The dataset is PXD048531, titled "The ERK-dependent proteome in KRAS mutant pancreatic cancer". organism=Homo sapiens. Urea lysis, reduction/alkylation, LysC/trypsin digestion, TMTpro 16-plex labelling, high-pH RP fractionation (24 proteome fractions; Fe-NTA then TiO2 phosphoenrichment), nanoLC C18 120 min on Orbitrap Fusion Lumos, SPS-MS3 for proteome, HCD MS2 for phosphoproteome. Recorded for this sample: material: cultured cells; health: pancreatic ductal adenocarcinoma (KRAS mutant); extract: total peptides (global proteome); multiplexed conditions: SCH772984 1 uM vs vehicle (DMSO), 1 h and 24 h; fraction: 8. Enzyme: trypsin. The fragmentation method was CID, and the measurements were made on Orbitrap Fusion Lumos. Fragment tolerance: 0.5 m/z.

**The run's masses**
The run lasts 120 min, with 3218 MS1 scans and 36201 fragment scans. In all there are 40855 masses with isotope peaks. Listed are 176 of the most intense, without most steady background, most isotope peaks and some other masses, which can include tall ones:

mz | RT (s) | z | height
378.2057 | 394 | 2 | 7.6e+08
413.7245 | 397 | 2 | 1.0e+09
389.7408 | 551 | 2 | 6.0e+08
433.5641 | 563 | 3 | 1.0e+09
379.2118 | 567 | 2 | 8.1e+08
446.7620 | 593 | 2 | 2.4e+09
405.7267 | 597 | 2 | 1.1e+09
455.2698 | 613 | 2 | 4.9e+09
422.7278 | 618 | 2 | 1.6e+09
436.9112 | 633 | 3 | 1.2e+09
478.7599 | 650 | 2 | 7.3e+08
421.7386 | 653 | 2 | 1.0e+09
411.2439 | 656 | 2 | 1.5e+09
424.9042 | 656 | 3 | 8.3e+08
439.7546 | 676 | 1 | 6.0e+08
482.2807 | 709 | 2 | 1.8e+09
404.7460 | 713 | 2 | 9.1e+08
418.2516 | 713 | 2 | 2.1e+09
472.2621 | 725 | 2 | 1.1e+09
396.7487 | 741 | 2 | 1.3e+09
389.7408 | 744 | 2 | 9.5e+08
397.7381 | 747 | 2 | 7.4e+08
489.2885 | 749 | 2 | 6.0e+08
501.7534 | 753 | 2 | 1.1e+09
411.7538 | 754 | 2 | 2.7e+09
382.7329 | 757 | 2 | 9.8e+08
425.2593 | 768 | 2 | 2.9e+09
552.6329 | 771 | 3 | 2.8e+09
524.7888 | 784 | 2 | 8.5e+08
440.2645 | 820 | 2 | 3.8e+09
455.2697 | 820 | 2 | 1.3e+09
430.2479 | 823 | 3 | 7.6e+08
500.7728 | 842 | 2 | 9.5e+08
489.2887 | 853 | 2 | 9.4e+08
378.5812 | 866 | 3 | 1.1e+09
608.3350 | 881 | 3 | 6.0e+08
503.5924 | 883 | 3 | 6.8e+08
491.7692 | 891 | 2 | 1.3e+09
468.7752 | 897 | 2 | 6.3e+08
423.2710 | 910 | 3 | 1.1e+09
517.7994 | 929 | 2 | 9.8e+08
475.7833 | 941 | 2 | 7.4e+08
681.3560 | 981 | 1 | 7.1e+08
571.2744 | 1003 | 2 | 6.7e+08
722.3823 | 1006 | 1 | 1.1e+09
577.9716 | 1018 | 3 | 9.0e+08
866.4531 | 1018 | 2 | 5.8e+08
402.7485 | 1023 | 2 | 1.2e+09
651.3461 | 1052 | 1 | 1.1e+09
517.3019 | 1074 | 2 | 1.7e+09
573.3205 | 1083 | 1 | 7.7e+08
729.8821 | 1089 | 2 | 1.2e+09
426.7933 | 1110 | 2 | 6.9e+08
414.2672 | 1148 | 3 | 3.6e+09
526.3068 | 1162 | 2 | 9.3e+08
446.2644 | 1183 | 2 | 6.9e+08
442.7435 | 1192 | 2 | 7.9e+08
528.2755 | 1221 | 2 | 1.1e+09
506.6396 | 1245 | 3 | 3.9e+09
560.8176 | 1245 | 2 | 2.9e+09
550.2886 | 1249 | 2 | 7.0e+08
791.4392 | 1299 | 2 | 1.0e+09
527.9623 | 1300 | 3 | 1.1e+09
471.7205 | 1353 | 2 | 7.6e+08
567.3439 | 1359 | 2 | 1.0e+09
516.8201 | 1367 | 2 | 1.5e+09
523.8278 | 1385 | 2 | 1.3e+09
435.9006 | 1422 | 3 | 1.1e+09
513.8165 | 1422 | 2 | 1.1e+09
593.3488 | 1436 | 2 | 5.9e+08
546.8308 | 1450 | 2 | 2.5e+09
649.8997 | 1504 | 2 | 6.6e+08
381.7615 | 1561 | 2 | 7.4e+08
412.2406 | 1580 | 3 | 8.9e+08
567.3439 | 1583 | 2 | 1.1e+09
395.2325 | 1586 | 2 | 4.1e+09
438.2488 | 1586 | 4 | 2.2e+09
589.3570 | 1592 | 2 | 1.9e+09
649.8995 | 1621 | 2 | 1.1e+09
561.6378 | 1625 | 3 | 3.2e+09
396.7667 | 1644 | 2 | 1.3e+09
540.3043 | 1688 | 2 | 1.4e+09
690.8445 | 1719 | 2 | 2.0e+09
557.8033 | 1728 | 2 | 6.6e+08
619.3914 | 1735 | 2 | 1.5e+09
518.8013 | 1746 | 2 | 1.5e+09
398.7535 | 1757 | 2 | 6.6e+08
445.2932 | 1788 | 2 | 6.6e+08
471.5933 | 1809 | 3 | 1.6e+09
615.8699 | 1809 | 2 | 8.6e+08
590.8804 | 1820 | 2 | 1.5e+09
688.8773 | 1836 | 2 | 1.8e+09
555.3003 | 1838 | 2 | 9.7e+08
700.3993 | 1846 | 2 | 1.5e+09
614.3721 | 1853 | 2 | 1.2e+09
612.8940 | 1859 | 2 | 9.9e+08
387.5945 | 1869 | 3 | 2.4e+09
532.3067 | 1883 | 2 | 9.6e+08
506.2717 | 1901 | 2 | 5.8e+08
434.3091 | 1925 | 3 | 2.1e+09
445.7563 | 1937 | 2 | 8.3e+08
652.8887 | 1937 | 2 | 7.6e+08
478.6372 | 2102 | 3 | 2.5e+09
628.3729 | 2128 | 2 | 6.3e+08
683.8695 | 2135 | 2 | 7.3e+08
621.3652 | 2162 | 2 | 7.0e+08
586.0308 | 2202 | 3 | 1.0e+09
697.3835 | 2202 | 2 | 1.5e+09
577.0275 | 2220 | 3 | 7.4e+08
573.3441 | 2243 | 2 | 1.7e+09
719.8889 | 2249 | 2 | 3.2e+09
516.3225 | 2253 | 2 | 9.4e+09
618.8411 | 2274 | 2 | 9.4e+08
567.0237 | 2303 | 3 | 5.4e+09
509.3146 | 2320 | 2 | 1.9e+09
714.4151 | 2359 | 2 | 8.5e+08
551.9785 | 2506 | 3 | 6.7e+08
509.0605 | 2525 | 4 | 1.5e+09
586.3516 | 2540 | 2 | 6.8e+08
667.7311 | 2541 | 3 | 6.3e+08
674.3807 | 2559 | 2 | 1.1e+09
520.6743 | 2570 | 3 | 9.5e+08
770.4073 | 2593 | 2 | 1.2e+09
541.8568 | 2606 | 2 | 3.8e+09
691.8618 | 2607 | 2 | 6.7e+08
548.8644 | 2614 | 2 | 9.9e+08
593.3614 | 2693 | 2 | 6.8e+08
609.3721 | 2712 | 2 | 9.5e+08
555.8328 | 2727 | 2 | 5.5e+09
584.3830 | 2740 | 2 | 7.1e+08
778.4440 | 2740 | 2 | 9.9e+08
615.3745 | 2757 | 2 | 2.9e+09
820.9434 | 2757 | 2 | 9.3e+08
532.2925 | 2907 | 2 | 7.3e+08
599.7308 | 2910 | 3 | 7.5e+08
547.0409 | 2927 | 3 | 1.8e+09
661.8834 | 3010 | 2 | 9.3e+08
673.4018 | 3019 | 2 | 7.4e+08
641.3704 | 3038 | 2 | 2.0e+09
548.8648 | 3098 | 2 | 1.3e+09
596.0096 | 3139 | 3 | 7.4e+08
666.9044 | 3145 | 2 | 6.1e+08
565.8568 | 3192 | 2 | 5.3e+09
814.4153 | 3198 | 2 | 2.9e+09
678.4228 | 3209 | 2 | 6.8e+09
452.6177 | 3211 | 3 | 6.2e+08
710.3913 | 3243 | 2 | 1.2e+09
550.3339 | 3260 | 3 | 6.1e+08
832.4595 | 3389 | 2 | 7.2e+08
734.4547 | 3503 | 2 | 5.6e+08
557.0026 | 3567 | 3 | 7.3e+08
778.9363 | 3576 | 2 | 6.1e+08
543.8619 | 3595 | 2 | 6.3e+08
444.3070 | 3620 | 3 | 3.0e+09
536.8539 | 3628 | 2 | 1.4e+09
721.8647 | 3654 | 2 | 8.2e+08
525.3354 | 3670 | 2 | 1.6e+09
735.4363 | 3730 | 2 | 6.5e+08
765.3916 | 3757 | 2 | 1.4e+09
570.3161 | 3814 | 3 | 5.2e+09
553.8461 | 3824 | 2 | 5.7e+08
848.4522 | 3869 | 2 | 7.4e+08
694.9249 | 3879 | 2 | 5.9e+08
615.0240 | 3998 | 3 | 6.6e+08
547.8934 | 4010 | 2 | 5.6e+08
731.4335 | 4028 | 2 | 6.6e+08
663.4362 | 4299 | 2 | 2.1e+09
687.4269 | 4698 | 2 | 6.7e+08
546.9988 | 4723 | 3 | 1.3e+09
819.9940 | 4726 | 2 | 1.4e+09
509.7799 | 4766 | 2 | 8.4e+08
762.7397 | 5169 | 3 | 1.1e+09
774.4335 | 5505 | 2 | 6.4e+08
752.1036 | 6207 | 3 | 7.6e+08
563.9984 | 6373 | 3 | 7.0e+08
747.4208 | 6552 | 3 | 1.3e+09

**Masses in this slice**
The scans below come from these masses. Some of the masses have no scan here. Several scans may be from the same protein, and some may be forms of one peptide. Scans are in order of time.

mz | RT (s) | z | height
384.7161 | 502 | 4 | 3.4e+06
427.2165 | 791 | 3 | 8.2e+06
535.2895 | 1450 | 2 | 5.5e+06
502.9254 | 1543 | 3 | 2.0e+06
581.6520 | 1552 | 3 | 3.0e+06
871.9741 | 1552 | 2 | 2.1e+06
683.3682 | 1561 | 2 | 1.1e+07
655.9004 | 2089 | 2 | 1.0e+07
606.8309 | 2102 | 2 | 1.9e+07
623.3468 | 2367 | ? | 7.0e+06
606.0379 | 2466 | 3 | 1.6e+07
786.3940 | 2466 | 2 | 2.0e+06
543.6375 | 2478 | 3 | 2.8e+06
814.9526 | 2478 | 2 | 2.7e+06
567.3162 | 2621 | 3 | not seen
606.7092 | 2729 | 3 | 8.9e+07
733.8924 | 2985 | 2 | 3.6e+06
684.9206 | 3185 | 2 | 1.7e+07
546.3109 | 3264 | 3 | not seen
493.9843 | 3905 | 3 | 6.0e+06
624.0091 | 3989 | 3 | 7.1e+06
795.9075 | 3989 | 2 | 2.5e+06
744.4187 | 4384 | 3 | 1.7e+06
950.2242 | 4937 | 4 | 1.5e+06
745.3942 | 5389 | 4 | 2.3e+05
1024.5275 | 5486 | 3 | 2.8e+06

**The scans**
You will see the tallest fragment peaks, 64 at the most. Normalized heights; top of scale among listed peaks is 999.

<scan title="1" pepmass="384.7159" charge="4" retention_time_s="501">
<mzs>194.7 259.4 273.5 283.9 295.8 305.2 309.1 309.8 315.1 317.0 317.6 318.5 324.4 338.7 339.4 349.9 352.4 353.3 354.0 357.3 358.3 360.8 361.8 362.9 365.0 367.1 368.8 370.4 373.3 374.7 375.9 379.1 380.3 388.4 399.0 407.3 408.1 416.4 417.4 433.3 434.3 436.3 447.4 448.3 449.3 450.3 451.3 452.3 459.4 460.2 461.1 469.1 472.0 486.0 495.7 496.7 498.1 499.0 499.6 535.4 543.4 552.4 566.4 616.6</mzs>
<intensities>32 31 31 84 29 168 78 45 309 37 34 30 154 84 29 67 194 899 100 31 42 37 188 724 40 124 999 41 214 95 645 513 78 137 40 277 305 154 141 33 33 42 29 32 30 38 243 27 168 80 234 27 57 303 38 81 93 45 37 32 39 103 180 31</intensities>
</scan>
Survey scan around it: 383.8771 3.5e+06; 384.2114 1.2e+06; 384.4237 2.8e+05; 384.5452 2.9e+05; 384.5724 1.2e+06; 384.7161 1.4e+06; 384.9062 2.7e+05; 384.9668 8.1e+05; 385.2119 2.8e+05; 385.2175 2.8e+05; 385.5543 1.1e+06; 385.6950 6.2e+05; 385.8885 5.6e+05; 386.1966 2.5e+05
Peptide matches:
  [+304.2071]-ERDQHDK[+304.2071]	95%
Source protein: GATOR2 complex protein WDR59 (WDR59, Q6PJI9)
Assigned peaks: [(283.9, "y2++"), (324.4, "b5+++"), (352.4, "y3++"), (353.3, "b3++"), (362.9, "b6+++"), (416.4, "y4++"), (451.3, "y1"), (452.3, "y1 isotope"), (486.0, "b5++"), (566.4, "y2")]

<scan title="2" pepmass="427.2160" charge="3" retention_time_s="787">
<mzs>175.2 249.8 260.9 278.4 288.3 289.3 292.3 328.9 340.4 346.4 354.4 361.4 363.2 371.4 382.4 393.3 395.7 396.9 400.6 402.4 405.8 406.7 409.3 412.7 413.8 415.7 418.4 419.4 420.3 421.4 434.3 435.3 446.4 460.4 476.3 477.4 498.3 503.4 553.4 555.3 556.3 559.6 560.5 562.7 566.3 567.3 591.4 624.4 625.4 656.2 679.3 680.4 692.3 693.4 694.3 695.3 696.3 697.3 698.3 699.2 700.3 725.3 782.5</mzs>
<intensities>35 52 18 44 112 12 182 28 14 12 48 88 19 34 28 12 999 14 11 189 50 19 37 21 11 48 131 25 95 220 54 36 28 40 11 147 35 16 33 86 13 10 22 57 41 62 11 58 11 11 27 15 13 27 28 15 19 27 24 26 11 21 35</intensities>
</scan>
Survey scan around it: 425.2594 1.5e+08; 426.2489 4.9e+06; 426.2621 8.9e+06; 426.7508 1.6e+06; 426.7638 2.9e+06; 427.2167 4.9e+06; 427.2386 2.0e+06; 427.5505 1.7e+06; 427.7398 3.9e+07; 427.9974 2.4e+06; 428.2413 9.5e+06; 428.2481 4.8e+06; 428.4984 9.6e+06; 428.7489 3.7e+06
Peptide matches:
  [+304.2071]-GDFTGHGER	98%
Source protein: Transcription factor 20 (TCF20, Q9UGU0)
Assigned peaks: [(175.2, "y1"), (249.8, "y4++"), (278.4, "y5++"), (328.9, "y6++"), (361.4, "y3"), (402.4, "y7++"), (421.4, "p-H2O+++"), (477.4, "b2"), (498.3, "y4"), (553.4, "b8++"), (555.3, "y5"), (556.3, "y5 isotope"), (624.4, "b3"), (625.4, "b3 isotope"), (782.5, "b5")]

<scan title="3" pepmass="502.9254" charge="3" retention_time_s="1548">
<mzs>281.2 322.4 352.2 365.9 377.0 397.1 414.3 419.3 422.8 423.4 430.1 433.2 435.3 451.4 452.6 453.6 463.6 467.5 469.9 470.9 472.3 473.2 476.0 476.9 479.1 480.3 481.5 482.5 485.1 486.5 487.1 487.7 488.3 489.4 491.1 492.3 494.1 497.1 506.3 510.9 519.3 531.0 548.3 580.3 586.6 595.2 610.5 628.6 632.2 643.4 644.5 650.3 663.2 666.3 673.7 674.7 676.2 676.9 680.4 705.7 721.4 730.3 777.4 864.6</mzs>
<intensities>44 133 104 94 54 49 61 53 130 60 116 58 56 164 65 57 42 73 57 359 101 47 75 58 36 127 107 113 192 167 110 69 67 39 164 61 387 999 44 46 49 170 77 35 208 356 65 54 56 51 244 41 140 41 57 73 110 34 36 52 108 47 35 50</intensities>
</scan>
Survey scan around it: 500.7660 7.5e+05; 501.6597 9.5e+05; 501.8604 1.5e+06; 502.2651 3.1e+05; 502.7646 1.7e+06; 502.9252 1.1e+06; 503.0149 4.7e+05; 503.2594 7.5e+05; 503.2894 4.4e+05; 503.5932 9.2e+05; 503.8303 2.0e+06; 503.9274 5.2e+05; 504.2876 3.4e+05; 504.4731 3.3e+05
Peptide matches:
  [+304.2071]-NEN[+0.9840]NSHAFIR	95%
Source protein: Sister chromatid cohesion protein PDS5 homolog B (PDS5B, Q9NTI5)
Assigned peaks: [(322.4, "y5++"), (365.9, "y6++"), (419.3, "b1"), (422.8, "y7++"), (435.3, "y3"), (480.3, "y8++"), (497.1, "p-H2O+++"), (506.3, "y4"), (548.3, "b2"), (643.4, "y5"), (663.2, "b3"), (730.3, "y6"), (777.4, "b4")]

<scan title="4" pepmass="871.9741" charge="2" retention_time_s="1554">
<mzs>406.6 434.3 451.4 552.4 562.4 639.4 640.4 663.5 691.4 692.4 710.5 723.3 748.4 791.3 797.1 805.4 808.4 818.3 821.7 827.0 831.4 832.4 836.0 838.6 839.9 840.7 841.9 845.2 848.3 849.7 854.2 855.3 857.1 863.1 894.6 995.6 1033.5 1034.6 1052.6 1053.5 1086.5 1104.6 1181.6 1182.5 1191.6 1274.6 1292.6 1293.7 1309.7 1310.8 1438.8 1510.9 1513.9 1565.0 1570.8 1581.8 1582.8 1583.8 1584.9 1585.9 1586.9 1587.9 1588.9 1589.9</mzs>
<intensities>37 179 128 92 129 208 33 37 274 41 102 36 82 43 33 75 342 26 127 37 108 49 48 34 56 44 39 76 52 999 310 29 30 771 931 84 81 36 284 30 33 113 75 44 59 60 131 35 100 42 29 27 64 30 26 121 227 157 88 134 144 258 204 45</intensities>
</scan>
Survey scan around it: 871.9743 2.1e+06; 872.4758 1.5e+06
Peptide matches:
  [+304.2071]-EQEGTPSASTK[+304.2071]	99%
Source protein: Caskin-2 (CASKIN2, Q8WXE0)
Assigned peaks: [(434.3, "b1"), (451.4, "y1"), (552.4, "y2"), (562.4, "b2"), (639.4, "y3"), (640.4, "y3 isotope"), (663.5, "a3"), (691.4, "b3"), (710.5, "y4"), (748.4, "b4"), (831.4, "b5-H2O"), (849.7, "b5"), (863.1, "p-H2O++"), (894.6, "y6"), (995.6, "y7"), (1033.5, "b7"), (1052.6, "y8"), (1053.5, "y8 isotope"), (1086.5, "b8-H2O"), (1104.6, "b8"), (1181.6, "y9"), (1182.5, "y9 isotope"), (1191.6, "b9"), (1274.6, "b10-H2O"), (1292.6, "b10"), (1293.7, "b10 isotope"), (1309.7, "y10"), (1310.8, "y10 isotope")]

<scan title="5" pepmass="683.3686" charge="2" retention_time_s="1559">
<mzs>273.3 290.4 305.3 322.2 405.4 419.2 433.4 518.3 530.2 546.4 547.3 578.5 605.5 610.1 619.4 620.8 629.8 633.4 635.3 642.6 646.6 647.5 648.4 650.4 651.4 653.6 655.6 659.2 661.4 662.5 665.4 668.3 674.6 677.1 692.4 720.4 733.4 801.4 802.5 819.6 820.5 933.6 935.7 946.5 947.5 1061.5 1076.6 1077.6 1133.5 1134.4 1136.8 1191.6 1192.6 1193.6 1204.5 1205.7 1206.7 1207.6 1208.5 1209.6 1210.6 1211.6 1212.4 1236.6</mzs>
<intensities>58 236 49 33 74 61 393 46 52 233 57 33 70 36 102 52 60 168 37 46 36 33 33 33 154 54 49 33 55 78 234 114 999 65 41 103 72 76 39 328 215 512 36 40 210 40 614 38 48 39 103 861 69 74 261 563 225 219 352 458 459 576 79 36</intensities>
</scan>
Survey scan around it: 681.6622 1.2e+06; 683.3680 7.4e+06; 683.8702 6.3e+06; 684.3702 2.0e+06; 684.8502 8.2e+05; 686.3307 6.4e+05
Peptide matches:
  [+304.2071]-QLSSVQEDR	99%
Source protein: Condensin-2 complex subunit H2 (NCAPH2, Q6IBW4)
Assigned peaks: [(273.3, "y2-NH3"), (290.4, "y2"), (405.4, "a1"), (419.2, "y3"), (433.4, "b1"), (518.3, "a2"), (530.2, "y4-NH3"), (546.4, "b2"), (605.5, "a3"), (633.4, "b3"), (646.6, "y5"), (674.6, "p-H2O++"), (720.4, "b4"), (733.4, "y6"), (801.4, "b5-H2O"), (819.6, "b5"), (933.6, "y8"), (947.5, "b6"), (1076.6, "b7"), (1077.6, "b7 isotope"), (1191.6, "b8"), (1192.6, "b8 isotope")]

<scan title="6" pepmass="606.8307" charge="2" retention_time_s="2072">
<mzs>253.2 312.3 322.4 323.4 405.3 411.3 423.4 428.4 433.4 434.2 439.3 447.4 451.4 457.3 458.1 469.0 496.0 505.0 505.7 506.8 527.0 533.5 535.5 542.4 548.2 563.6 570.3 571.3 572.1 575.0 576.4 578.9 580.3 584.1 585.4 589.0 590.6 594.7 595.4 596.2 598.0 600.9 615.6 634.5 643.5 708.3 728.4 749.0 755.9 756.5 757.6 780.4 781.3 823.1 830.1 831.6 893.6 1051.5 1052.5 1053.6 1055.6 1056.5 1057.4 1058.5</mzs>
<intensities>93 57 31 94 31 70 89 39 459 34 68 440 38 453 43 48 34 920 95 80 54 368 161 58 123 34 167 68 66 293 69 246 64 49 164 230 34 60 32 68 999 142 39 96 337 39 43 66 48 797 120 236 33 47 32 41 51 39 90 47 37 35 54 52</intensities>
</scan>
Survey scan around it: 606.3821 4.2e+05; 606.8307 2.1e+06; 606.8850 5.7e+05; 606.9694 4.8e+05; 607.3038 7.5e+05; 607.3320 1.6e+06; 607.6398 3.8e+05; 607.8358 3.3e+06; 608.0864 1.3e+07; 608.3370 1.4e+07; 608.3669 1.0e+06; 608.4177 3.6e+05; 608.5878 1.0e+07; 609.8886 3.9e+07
Peptide matches:
  [+304.2071]-QPLLHDGE	95%
Source protein: Lysosomal membrane ascorbate-dependent ferrireductase CYB561A3 (CYB561A3, Q8NBI2)
Assigned peaks: [(405.3, "a1"), (433.4, "b1"), (434.2, "b1 isotope"), (439.3, "y4-H2O"), (447.4, "b5++"), (457.3, "y4"), (458.1, "y4 isotope"), (505.0, "b6++"), (533.5, "b7++"), (570.3, "y5"), (571.3, "y5 isotope"), (598.0, "p-H2O++"), (615.6, "a3"), (643.5, "b3"), (756.5, "b4"), (757.6, "b4 isotope"), (780.4, "y7"), (781.3, "y7 isotope"), (893.6, "b5")]

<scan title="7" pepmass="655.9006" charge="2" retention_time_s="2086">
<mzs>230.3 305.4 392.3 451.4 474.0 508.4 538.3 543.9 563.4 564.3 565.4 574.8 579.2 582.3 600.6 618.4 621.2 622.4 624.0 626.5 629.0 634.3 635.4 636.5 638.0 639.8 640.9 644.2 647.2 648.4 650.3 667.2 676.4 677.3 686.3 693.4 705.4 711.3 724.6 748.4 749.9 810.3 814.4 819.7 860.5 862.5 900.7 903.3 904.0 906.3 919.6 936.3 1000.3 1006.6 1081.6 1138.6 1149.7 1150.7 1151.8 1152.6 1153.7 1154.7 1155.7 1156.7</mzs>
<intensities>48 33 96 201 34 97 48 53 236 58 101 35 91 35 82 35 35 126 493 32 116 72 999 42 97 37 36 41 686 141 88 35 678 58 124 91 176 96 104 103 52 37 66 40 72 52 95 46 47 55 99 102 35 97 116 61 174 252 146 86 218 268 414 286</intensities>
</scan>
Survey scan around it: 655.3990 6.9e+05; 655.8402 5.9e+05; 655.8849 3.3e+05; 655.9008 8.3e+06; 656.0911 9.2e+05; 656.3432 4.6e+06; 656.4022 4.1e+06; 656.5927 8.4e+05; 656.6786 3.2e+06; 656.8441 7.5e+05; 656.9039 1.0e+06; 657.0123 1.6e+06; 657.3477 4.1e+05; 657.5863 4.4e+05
Peptide matches:
  [+304.2071]-SGNLPSK[+304.2071]	99%
Source protein: Proliferation marker protein Ki-67 (MKI67, P46013)
Assigned peaks: [(392.3, "b1"), (451.4, "y1"), (538.3, "y2"), (563.4, "b3"), (564.3, "b3 isotope"), (618.4, "y3-NH3"), (635.4, "y3"), (636.5, "y3 isotope"), (647.2, "p-H2O++"), (676.4, "b4"), (677.3, "b4 isotope"), (748.4, "y4"), (860.5, "b6"), (862.5, "y5"), (919.6, "y6")]

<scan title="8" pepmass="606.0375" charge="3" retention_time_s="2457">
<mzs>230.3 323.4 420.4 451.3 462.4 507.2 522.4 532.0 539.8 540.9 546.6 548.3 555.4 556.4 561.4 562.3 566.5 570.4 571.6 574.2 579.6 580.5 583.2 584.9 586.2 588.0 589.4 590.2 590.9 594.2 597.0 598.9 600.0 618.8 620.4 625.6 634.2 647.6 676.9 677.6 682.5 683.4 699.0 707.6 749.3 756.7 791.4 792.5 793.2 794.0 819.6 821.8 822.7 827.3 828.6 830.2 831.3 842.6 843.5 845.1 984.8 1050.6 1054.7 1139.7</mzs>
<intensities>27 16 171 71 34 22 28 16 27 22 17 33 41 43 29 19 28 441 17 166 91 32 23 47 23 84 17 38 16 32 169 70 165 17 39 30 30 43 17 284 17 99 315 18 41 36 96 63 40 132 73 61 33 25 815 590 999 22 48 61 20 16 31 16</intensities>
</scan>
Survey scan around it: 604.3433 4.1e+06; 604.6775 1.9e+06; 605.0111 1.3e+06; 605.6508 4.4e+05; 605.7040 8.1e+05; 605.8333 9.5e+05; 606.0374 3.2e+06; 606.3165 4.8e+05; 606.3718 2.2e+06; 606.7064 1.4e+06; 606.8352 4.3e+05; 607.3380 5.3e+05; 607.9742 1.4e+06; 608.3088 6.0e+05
Peptide matches:
  [+304.2071]-DSLSK[+304.2071]PEK[+304.2071]	99%
Source protein: Proliferation marker protein Ki-67 (MKI67, P46013)
Assigned peaks: [(420.4, "b1"), (451.3, "y1"), (507.2, "b2"), (555.4, "y4++"), (570.4, "b5++"), (600.0, "p-H2O+++"), (620.4, "b3"), (677.6, "y3"), (683.4, "b7++"), (699.0, "y7++"), (1139.7, "b5")]

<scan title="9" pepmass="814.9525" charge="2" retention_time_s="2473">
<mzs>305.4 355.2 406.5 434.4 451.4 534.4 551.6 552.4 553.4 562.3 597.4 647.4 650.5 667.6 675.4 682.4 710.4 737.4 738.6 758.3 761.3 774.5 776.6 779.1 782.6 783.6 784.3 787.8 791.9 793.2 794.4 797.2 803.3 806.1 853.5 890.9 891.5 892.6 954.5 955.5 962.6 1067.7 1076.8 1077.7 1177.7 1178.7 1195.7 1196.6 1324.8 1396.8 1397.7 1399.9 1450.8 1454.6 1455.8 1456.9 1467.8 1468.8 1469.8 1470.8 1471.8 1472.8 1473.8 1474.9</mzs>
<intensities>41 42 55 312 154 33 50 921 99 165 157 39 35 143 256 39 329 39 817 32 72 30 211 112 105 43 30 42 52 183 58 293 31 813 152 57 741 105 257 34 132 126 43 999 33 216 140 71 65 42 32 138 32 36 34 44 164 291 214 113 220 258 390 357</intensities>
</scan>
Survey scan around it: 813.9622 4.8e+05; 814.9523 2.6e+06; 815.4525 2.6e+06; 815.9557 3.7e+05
Peptide matches:
  [+304.2071]-EQLTDADTK[+304.2071]	99%
Source protein: Bromodomain adjacent to zinc finger domain protein 1A (BAZ1A, Q9NRL2)
Assigned peaks: [(406.5, "a1"), (434.4, "b1"), (451.4, "y1"), (552.4, "y2"), (553.4, "y2 isotope"), (562.3, "b2"), (647.4, "a3"), (650.5, "y3-NH3"), (667.6, "y3"), (675.4, "b3"), (738.6, "y4"), (776.6, "b4"), (806.1, "p-H2O++"), (853.5, "y5"), (891.5, "b5"), (892.6, "b5 isotope"), (954.5, "y6"), (955.5, "y6 isotope"), (962.6, "b6"), (1067.7, "y7"), (1077.7, "b7"), (1177.7, "y8-H2O"), (1178.7, "b8 or y8-NH3"), (1195.7, "y8"), (1196.6, "y8 isotope")]

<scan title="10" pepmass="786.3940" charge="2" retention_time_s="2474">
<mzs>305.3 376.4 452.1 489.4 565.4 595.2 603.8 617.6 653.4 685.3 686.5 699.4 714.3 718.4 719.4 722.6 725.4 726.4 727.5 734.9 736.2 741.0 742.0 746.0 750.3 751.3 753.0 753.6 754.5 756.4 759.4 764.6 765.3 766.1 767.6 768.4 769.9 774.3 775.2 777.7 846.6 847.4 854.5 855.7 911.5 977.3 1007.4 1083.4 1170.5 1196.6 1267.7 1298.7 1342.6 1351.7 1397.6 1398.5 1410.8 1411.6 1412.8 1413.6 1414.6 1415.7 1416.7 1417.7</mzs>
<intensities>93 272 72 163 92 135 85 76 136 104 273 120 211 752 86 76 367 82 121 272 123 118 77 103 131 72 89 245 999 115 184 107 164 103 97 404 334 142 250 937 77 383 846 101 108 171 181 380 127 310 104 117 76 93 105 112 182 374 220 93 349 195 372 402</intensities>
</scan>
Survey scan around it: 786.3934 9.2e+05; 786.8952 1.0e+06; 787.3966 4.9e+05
Peptide matches:
  [+304.2071]-AINDEC[+57.0215]YQVR	99%
Source protein: Sister chromatid cohesion protein PDS5 homolog B (PDS5B, Q9NTI5)
Assigned peaks: [(376.4, "b1"), (489.4, "b2"), (565.4, "y4"), (718.4, "b4"), (719.4, "b4 isotope"), (725.4, "y5"), (726.4, "y5 isotope"), (777.7, "p-H2O++"), (847.4, "b5"), (854.5, "y6"), (1007.4, "b6"), (1083.4, "y8"), (1170.5, "b7"), (1196.6, "y9"), (1298.7, "b8"), (1397.6, "b9"), (1398.5, "b9 isotope")]

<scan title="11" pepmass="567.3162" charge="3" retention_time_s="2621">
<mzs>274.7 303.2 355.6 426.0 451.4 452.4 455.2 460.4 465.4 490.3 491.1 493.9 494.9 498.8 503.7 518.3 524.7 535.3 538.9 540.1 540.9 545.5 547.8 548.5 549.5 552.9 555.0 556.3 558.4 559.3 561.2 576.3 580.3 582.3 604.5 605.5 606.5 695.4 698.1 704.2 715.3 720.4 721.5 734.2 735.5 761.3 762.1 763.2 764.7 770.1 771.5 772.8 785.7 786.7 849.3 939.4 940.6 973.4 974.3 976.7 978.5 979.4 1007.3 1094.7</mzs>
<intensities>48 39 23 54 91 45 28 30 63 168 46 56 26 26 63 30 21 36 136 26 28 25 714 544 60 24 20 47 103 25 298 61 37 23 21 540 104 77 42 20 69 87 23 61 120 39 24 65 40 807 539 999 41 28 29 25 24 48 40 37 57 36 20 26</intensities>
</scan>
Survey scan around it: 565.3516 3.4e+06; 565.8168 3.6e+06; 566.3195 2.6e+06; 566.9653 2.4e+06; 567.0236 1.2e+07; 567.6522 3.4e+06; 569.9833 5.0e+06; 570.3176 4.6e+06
Peptide matches:
  [+304.2071]-WDSTNPFPK[+304.2071]	85%
  other	15%
Source protein: Protein THEMIS (THEMIS, Q8N1K5)
Assigned peaks: [(451.4, "y1"), (538.9, "y7-H2O++"), (547.8, "y7++"), (548.5, "y2"), (549.5, "y2 isotope"), (605.5, "y8++"), (695.4, "y3"), (1094.7, "y7")]

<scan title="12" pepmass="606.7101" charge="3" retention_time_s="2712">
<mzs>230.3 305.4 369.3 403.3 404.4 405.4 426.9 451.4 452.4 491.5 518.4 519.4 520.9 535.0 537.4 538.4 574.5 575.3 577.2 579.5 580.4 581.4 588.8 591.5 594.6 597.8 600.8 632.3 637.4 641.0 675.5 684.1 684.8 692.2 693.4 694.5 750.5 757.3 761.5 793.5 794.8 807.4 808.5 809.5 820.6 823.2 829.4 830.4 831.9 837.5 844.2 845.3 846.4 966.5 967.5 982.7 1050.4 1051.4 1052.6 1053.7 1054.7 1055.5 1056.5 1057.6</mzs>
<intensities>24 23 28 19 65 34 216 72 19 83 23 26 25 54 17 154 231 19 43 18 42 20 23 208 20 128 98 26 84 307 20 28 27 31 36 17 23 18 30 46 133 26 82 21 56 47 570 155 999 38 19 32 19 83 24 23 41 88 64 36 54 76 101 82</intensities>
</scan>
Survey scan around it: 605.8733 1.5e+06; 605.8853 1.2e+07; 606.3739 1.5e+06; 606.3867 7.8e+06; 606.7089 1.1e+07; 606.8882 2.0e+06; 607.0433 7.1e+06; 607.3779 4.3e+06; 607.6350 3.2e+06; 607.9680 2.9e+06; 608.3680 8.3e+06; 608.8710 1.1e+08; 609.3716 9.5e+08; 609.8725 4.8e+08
Peptide matches:
  [+304.2071]-K[+304.2071]DESLVSK[+304.2071]	99%
Source protein: Nucleoporin NUP35 (NUP35, Q8NFH5)
Assigned peaks: [(369.3, "b1++"), (426.9, "b2++"), (451.4, "y1"), (452.4, "y1 isotope"), (491.5, "b3++"), (535.0, "b4++"), (538.4, "y2"), (591.5, "b5++"), (600.8, "p-H2O+++"), (637.4, "y3"), (641.0, "b6++"), (750.5, "y4"), (837.5, "y5"), (966.5, "y6"), (967.5, "y6 isotope")]

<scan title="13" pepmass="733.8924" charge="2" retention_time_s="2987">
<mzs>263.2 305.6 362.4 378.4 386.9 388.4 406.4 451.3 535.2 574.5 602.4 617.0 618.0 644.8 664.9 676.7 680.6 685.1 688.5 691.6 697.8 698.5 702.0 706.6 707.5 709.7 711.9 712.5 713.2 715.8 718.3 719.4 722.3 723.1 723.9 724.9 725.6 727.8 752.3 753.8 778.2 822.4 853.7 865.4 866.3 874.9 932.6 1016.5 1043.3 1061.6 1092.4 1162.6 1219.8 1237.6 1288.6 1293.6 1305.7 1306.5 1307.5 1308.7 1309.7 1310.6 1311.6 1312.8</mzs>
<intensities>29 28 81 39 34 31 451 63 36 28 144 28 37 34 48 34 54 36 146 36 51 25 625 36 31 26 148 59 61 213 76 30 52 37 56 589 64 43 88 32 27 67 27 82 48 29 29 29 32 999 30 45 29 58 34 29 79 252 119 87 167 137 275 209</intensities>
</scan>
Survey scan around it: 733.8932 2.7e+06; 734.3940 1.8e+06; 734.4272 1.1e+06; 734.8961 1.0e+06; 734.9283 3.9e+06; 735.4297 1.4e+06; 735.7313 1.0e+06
Peptide matches:
  [+304.2071]-TPVLGC[+57.0215]C[+57.0215]ISR	98%
Source protein: DNA polymerase subunit gamma-1 (POLG, P54098)
Assigned peaks: [(378.4, "a1"), (406.4, "b1"), (535.2, "y4"), (574.5, "a3"), (602.4, "b3"), (724.9, "p-H2O++"), (752.3, "y6"), (865.4, "y7"), (866.3, "y7 isotope"), (932.6, "b6"), (1061.6, "y9")]

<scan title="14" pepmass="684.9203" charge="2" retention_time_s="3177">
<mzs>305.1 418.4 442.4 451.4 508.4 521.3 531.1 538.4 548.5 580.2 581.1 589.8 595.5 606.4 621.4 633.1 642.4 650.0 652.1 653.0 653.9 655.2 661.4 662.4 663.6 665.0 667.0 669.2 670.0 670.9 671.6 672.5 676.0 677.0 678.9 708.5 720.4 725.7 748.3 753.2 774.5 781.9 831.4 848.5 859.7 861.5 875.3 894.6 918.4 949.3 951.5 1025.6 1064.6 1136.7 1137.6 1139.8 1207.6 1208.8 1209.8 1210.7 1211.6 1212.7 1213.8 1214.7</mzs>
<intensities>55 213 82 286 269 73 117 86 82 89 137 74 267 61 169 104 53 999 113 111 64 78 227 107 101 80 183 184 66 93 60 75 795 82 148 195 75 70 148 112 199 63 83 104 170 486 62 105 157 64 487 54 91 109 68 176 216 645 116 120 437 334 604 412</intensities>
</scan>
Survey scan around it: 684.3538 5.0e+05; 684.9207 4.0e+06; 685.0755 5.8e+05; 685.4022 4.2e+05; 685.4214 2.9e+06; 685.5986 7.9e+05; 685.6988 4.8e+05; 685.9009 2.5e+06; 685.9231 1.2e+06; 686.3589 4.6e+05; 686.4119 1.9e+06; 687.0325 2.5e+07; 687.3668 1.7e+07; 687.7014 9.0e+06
Peptide matches:
  [+304.2071]-LDQSIGK[+304.2071]	55%
  other	45%
Assigned peaks: [(418.4, "b1"), (451.4, "y1"), (508.4, "y2"), (621.4, "y3"), (661.4, "b3"), (662.4, "b3 isotope"), (676.0, "p-H2O++"), (708.5, "y4"), (720.4, "a4"), (748.3, "b4"), (861.5, "b5"), (918.4, "b6"), (951.5, "y6")]

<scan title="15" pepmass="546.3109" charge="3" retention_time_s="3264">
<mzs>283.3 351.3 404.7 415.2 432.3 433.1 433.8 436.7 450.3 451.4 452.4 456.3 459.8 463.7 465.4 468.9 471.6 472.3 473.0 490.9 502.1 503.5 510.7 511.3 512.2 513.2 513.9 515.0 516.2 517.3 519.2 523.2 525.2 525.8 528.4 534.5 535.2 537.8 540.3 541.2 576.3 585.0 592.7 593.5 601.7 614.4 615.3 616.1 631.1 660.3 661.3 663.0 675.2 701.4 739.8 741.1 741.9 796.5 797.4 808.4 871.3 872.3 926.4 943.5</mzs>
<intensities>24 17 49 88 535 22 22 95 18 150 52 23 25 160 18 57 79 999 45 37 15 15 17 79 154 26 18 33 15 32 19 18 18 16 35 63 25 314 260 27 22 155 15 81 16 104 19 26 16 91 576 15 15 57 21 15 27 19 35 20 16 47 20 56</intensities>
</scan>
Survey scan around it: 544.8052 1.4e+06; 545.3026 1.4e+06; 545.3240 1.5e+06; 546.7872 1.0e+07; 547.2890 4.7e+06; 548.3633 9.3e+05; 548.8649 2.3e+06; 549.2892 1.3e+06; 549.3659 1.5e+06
Peptide matches:
  [+304.2071]-FVEQQSYK[+304.2071]	99%
Source protein: Protein SCAF11 (SCAF11, Q99590)
Assigned peaks: [(404.7, "b4++"), (415.2, "y4++"), (451.4, "y1"), (468.9, "b5++"), (512.2, "b6++"), (540.3, "p-H2O+++"), (585.0, "b7-H2O++ or y7-NH3++"), (593.5, "y7++"), (614.4, "y2"), (615.3, "y2 isotope"), (701.4, "y3")]

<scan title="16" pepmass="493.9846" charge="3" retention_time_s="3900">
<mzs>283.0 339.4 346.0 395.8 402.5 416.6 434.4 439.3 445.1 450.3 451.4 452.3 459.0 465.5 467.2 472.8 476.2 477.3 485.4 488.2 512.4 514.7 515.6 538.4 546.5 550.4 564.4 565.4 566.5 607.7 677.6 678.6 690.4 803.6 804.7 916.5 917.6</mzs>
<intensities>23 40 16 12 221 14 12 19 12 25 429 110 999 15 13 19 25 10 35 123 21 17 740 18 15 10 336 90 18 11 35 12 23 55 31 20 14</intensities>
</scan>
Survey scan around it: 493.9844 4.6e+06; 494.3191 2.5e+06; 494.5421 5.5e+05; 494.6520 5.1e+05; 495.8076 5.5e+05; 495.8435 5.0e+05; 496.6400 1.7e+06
Peptide matches:
  [+304.2071]-QEQLLLK[+304.2071]	55%
  [+304.2071]-QQELLLK[+304.2071]	40%
Another sequence also explains some of the peaks.
Source protein: Signal transducer and activator of transcription 1-alpha/beta (STAT1, P42224), if the peptide is right
Assigned peaks (top candidate): [(283.0, "y2++"), (339.4, "y3++"), (402.5, "b4++"), (451.4, "y1"), (452.3, "y1 isotope"), (459.0, "b5++"), (488.2, "p-H2O+++"), (515.6, "b6++"), (564.4, "y2"), (565.4, "y2 isotope"), (677.6, "y3"), (678.6, "y3 isotope"), (690.4, "b3"), (803.6, "b4"), (804.7, "b4 isotope"), (916.5, "b5"), (917.6, "b5 isotope")]

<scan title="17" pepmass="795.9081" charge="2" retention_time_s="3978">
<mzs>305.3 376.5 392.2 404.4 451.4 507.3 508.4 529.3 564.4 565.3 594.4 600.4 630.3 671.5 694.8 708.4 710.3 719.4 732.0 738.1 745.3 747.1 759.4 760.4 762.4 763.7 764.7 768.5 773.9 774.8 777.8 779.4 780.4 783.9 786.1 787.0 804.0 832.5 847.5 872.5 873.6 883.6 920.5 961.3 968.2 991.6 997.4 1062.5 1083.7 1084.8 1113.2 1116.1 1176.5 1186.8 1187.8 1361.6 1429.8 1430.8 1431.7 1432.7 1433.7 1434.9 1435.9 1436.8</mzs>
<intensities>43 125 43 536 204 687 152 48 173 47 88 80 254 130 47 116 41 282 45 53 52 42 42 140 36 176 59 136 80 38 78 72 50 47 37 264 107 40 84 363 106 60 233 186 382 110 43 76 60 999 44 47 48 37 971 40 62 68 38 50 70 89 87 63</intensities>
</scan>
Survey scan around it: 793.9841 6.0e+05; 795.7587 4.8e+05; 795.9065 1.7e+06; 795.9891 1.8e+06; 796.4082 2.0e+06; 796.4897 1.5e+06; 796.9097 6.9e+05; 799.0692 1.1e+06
Peptide matches:
  [+304.2071]-SDPDLETPWAR	99%
Source protein: GATOR2 complex protein WDR59 (WDR59, Q6PJI9)
Assigned peaks: [(392.2, "b1"), (507.3, "b2"), (508.4, "b2 isotope"), (529.3, "y4"), (600.4, "y10++"), (630.3, "y5"), (719.4, "b4"), (759.4, "y6"), (787.0, "p-H2O++"), (832.5, "b5"), (872.5, "y7"), (873.6, "y7 isotope"), (1062.5, "b7"), (1084.8, "y9")]

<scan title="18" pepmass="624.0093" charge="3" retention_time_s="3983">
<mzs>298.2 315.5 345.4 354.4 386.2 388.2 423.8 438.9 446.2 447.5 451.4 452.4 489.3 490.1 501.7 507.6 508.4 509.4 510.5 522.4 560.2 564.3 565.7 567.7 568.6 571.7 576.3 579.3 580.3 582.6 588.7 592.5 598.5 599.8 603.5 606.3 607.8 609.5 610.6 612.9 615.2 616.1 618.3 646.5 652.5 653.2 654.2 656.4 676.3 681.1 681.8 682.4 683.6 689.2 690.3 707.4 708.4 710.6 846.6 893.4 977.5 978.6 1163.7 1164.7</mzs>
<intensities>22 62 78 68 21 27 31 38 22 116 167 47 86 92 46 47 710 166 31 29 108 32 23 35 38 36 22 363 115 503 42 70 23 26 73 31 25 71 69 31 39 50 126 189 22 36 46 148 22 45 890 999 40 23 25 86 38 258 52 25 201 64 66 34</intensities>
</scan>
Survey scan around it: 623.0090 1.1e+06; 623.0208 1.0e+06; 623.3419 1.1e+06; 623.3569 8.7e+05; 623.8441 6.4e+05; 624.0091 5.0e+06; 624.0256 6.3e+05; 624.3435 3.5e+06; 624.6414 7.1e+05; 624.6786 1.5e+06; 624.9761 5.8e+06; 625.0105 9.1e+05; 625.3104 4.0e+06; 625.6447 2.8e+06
Peptide matches:
  [+304.2071]-QVADQMWQAGK[+304.2071]	99%
Source protein: Protein YIPF3 (YIPF3, Q9GZM5)
Assigned peaks: [(423.8, "b5++"), (447.5, "y5++"), (451.4, "y1"), (452.4, "y1 isotope"), (489.3, "b6++"), (508.4, "y2"), (509.4, "y2 isotope"), (579.3, "y3"), (580.3, "y3 isotope"), (582.6, "b7++"), (603.5, "b3"), (618.3, "p-H2O+++"), (646.5, "b8++"), (681.8, "b9++"), (707.4, "y4"), (708.4, "y4 isotope"), (710.6, "b10++ or y10-H2O++"), (846.6, "b5"), (893.4, "y5"), (977.5, "b6"), (978.6, "b6 isotope"), (1163.7, "b7"), (1164.7, "b7 isotope")]

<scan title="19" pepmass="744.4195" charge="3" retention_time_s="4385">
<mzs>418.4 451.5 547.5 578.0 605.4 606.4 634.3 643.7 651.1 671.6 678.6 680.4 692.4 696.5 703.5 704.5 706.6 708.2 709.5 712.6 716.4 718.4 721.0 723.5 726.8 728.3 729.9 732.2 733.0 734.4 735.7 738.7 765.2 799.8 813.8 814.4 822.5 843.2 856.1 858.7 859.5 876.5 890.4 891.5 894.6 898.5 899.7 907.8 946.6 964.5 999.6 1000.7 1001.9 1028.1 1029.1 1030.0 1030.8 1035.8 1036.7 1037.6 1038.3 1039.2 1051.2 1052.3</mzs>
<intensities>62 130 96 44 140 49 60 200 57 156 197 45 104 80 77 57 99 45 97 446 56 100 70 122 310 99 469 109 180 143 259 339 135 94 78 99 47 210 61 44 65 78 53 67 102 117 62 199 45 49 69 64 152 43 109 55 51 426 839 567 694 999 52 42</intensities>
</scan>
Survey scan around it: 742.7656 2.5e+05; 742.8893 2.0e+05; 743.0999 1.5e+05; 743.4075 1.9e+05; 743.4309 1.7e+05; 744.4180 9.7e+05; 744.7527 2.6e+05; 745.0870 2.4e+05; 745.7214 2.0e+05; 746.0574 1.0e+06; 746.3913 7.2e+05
Peptide matches: no confident match

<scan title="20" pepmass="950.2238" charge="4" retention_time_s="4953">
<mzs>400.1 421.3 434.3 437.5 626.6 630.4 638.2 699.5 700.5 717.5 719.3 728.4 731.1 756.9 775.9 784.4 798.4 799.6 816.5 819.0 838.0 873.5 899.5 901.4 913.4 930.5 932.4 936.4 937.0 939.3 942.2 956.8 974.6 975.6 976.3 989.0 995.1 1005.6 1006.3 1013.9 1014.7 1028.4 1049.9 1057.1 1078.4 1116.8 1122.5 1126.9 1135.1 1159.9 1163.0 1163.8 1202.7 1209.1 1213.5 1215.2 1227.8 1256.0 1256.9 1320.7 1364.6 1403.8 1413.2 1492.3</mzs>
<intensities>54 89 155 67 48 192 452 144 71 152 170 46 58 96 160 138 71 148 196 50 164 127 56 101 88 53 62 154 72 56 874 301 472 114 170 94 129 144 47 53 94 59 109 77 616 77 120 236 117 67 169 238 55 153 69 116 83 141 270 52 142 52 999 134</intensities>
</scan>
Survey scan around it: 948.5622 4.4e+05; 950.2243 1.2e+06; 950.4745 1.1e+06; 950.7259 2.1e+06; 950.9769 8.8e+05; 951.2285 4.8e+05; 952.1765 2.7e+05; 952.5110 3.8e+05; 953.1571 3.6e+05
Peptide matches:
  [+304.2071]-EPVSVGTPSEGEGLGADGQEHK[+304.2071]EDTFDVFR	99%
Source protein: SURP and G-patch domain-containing protein 2 (SUGP2, Q8IX01)
Assigned peaks: [(421.3, "y3"), (434.3, "b1"), (630.4, "b3"), (699.5, "b4-H2O"), (700.5, "b4-H2O isotope"), (717.5, "b4"), (719.3, "y16+++"), (731.1, "y9++"), (775.9, "y18+++"), (784.4, "y6"), (799.6, "y10++"), (816.5, "b5"), (819.0, "y19+++"), (838.0, "y20+++"), (873.5, "b6"), (899.5, "y7"), (942.2, "y23+++"), (956.8, "y13++"), (974.6, "b7"), (975.6, "b7 isotope"), (995.1, "y25+++"), (1028.4, "y8"), (1049.9, "y15++"), (1057.1, "y27+++"), (1078.4, "y16++"), (1122.5, "y29+++"), (1126.9, "b27+++"), (1163.0, "y18++"), (1227.8, "y19++"), (1256.0, "y20++"), (1320.7, "y21++"), (1364.6, "y22++"), (1403.8, "y23-H2O++")]

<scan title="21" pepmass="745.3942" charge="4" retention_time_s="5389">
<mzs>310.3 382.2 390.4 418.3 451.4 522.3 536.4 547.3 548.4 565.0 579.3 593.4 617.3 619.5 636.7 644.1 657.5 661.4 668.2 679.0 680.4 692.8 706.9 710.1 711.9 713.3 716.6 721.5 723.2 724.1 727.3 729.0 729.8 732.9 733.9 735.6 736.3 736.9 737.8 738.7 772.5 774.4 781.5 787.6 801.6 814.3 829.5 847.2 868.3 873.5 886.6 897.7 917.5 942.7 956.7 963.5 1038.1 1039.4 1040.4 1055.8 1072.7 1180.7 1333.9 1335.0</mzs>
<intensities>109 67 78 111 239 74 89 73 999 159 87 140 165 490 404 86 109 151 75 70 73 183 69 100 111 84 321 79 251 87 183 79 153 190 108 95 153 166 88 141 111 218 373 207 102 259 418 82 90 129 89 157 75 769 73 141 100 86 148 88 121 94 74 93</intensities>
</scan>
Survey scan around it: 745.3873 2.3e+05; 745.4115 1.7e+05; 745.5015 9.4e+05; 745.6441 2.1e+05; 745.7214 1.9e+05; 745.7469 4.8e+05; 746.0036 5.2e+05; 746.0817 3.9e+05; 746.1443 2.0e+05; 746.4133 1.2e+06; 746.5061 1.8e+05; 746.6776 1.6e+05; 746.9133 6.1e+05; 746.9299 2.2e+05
Peptide matches:
  [+304.2071]-C[+57.0215]SATGSPTPTLEWTGGPGGQLPAK[+304.2071]	99%
Source protein: Basement membrane-specific heparan sulfate proteoglycan core protein (HSPG2, P98160)
Assigned peaks: [(310.3, "y3++"), (451.4, "y1"), (522.3, "y2"), (565.0, "y9++"), (619.5, "y3"), (644.1, "y11++"), (736.9, "y12++"), (781.5, "b5"), (801.6, "y13++"), (847.2, "b13++"), (897.7, "b14++"), (956.7, "y7-H2O"), (1180.7, "b21++")]

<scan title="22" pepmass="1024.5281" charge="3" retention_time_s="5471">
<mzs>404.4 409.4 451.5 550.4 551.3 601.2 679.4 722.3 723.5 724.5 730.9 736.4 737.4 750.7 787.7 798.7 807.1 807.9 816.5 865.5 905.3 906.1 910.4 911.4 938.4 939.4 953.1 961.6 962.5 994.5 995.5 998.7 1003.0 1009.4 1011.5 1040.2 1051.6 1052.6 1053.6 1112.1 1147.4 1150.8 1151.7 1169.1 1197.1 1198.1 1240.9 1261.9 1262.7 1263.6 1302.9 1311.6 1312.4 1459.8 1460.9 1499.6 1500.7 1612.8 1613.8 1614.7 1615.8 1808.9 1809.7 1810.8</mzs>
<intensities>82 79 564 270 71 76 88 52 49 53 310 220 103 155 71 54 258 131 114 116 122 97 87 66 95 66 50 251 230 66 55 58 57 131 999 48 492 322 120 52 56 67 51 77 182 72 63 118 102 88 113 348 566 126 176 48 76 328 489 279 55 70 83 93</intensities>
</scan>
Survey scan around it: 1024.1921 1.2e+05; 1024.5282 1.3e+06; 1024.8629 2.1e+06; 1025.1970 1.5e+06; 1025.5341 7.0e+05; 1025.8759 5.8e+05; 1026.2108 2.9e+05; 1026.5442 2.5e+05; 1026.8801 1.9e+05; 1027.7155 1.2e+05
Peptide matches:
  [+304.2071]-VGSSSSESC[+57.0215]AQDLPVLVGEEGEVK[+304.2071]	99%
Source protein: Protein SCAF11 (SCAF11, Q99590)
Assigned peaks: [(404.4, "b1"), (451.5, "y1"), (550.4, "y2"), (551.3, "y2 isotope"), (679.4, "y3"), (722.3, "b5"), (730.9, "y11++"), (736.4, "y4"), (737.4, "y4 isotope"), (750.7, "b12++"), (807.1, "b13++"), (865.5, "y5"), (905.3, "b15++"), (938.4, "b7"), (939.4, "b7 isotope"), (961.6, "b16++"), (994.5, "y6"), (1051.6, "y7"), (1052.6, "y7 isotope"), (1150.8, "y8"), (1151.7, "y8 isotope"), (1197.1, "b21++"), (1261.9, "b22++"), (1262.7, "y21++"), (1311.6, "b23++"), (1459.8, "y11"), (1499.6, "b12"), (1612.8, "b13"), (1808.9, "b15"), (1809.7, "b15 isotope")]

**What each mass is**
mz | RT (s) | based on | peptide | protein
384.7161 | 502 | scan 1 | [+304.2071]-ERDQHDK[+304.2071] | WDR59
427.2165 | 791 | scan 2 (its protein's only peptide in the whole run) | [+304.2071]-GDFTGHGER | TCF20 (rests on one peptide)
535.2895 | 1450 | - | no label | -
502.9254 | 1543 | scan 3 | [+304.2071]-NEN[+0.9840]NSHAFIR | PDS5B
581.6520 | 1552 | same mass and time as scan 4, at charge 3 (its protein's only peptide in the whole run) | [+304.2071]-EQEGTPSASTK[+304.2071] | CASKIN2 (rests on one peptide)
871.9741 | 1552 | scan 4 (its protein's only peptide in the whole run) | [+304.2071]-EQEGTPSASTK[+304.2071] | CASKIN2 (rests on one peptide)
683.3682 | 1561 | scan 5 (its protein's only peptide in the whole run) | [+304.2071]-QLSSVQEDR | NCAPH2 (rests on one peptide)
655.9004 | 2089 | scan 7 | [+304.2071]-SGNLPSK[+304.2071] | MKI67
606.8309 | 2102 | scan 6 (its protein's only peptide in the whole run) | [+304.2071]-QPLLHDGE | CYB561A3 (rests on one peptide)
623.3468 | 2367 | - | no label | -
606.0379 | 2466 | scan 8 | [+304.2071]-DSLSK[+304.2071]PEK[+304.2071] | MKI67
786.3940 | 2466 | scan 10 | [+304.2071]-AINDEC[+57.0215]YQVR | PDS5B
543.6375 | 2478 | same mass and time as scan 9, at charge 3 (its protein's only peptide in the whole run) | [+304.2071]-EQLTDADTK[+304.2071] | BAZ1A (rests on one peptide)
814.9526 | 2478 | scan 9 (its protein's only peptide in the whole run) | [+304.2071]-EQLTDADTK[+304.2071] | BAZ1A (rests on one peptide)
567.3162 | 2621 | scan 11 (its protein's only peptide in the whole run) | [+304.2071]-WDSTNPFPK[+304.2071] | THEMIS (rests on one peptide)
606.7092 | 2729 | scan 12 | [+304.2071]-K[+304.2071]DESLVSK[+304.2071] | NUP35
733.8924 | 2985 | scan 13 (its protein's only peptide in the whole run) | [+304.2071]-TPVLGC[+57.0215]C[+57.0215]ISR | POLG (rests on one peptide)
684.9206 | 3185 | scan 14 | [+304.2071]-LDQSIGK[+304.2071] (uncertain) | -
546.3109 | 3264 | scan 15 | [+304.2071]-FVEQQSYK[+304.2071] | SCAF11
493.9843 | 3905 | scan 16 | [+304.2071]-QEQLLLK[+304.2071] (uncertain) | STAT1, if the peptide is right
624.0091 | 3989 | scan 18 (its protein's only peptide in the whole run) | [+304.2071]-QVADQMWQAGK[+304.2071] | YIPF3 (rests on one peptide)
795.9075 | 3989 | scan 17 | [+304.2071]-SDPDLETPWAR | WDR59
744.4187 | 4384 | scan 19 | no label | -
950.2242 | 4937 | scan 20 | [+304.2071]-EPVSVGTPSEGEGLGADGQEHK[+304.2071]EDTFDVFR | SUGP2
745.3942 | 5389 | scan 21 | [+304.2071]-C[+57.0215]SATGSPTPTLEWTGGPGGQLPAK[+304.2071] | HSPG2
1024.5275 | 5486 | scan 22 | [+304.2071]-VGSSSSESC[+57.0215]AQDLPVLVGEEGEVK[+304.2071] | SCAF11

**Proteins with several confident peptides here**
- Scans 1 and 17: 2 peptides of GATOR2 complex protein WDR59 (WDR59, Q6PJI9). These scans cover residues 711-721 and 840-846 of its 974 residues.
- Scans 3 and 10: 2 peptides of Sister chromatid cohesion protein PDS5 homolog B (PDS5B, Q9NTI5). These scans cover residues 910-919 and 1032-1041 of its 1447 residues.
- Scans 7 and 8: 2 peptides of Proliferation marker protein Ki-67 (MKI67, P46013). These scans cover residues 459-466 and 621-627 of its 3256 residues.
- Scans 15 and 22: 2 peptides of Protein SCAF11 (SCAF11, Q99590). These scans cover residues 470-493 and 1117-1124 of its 1463 residues.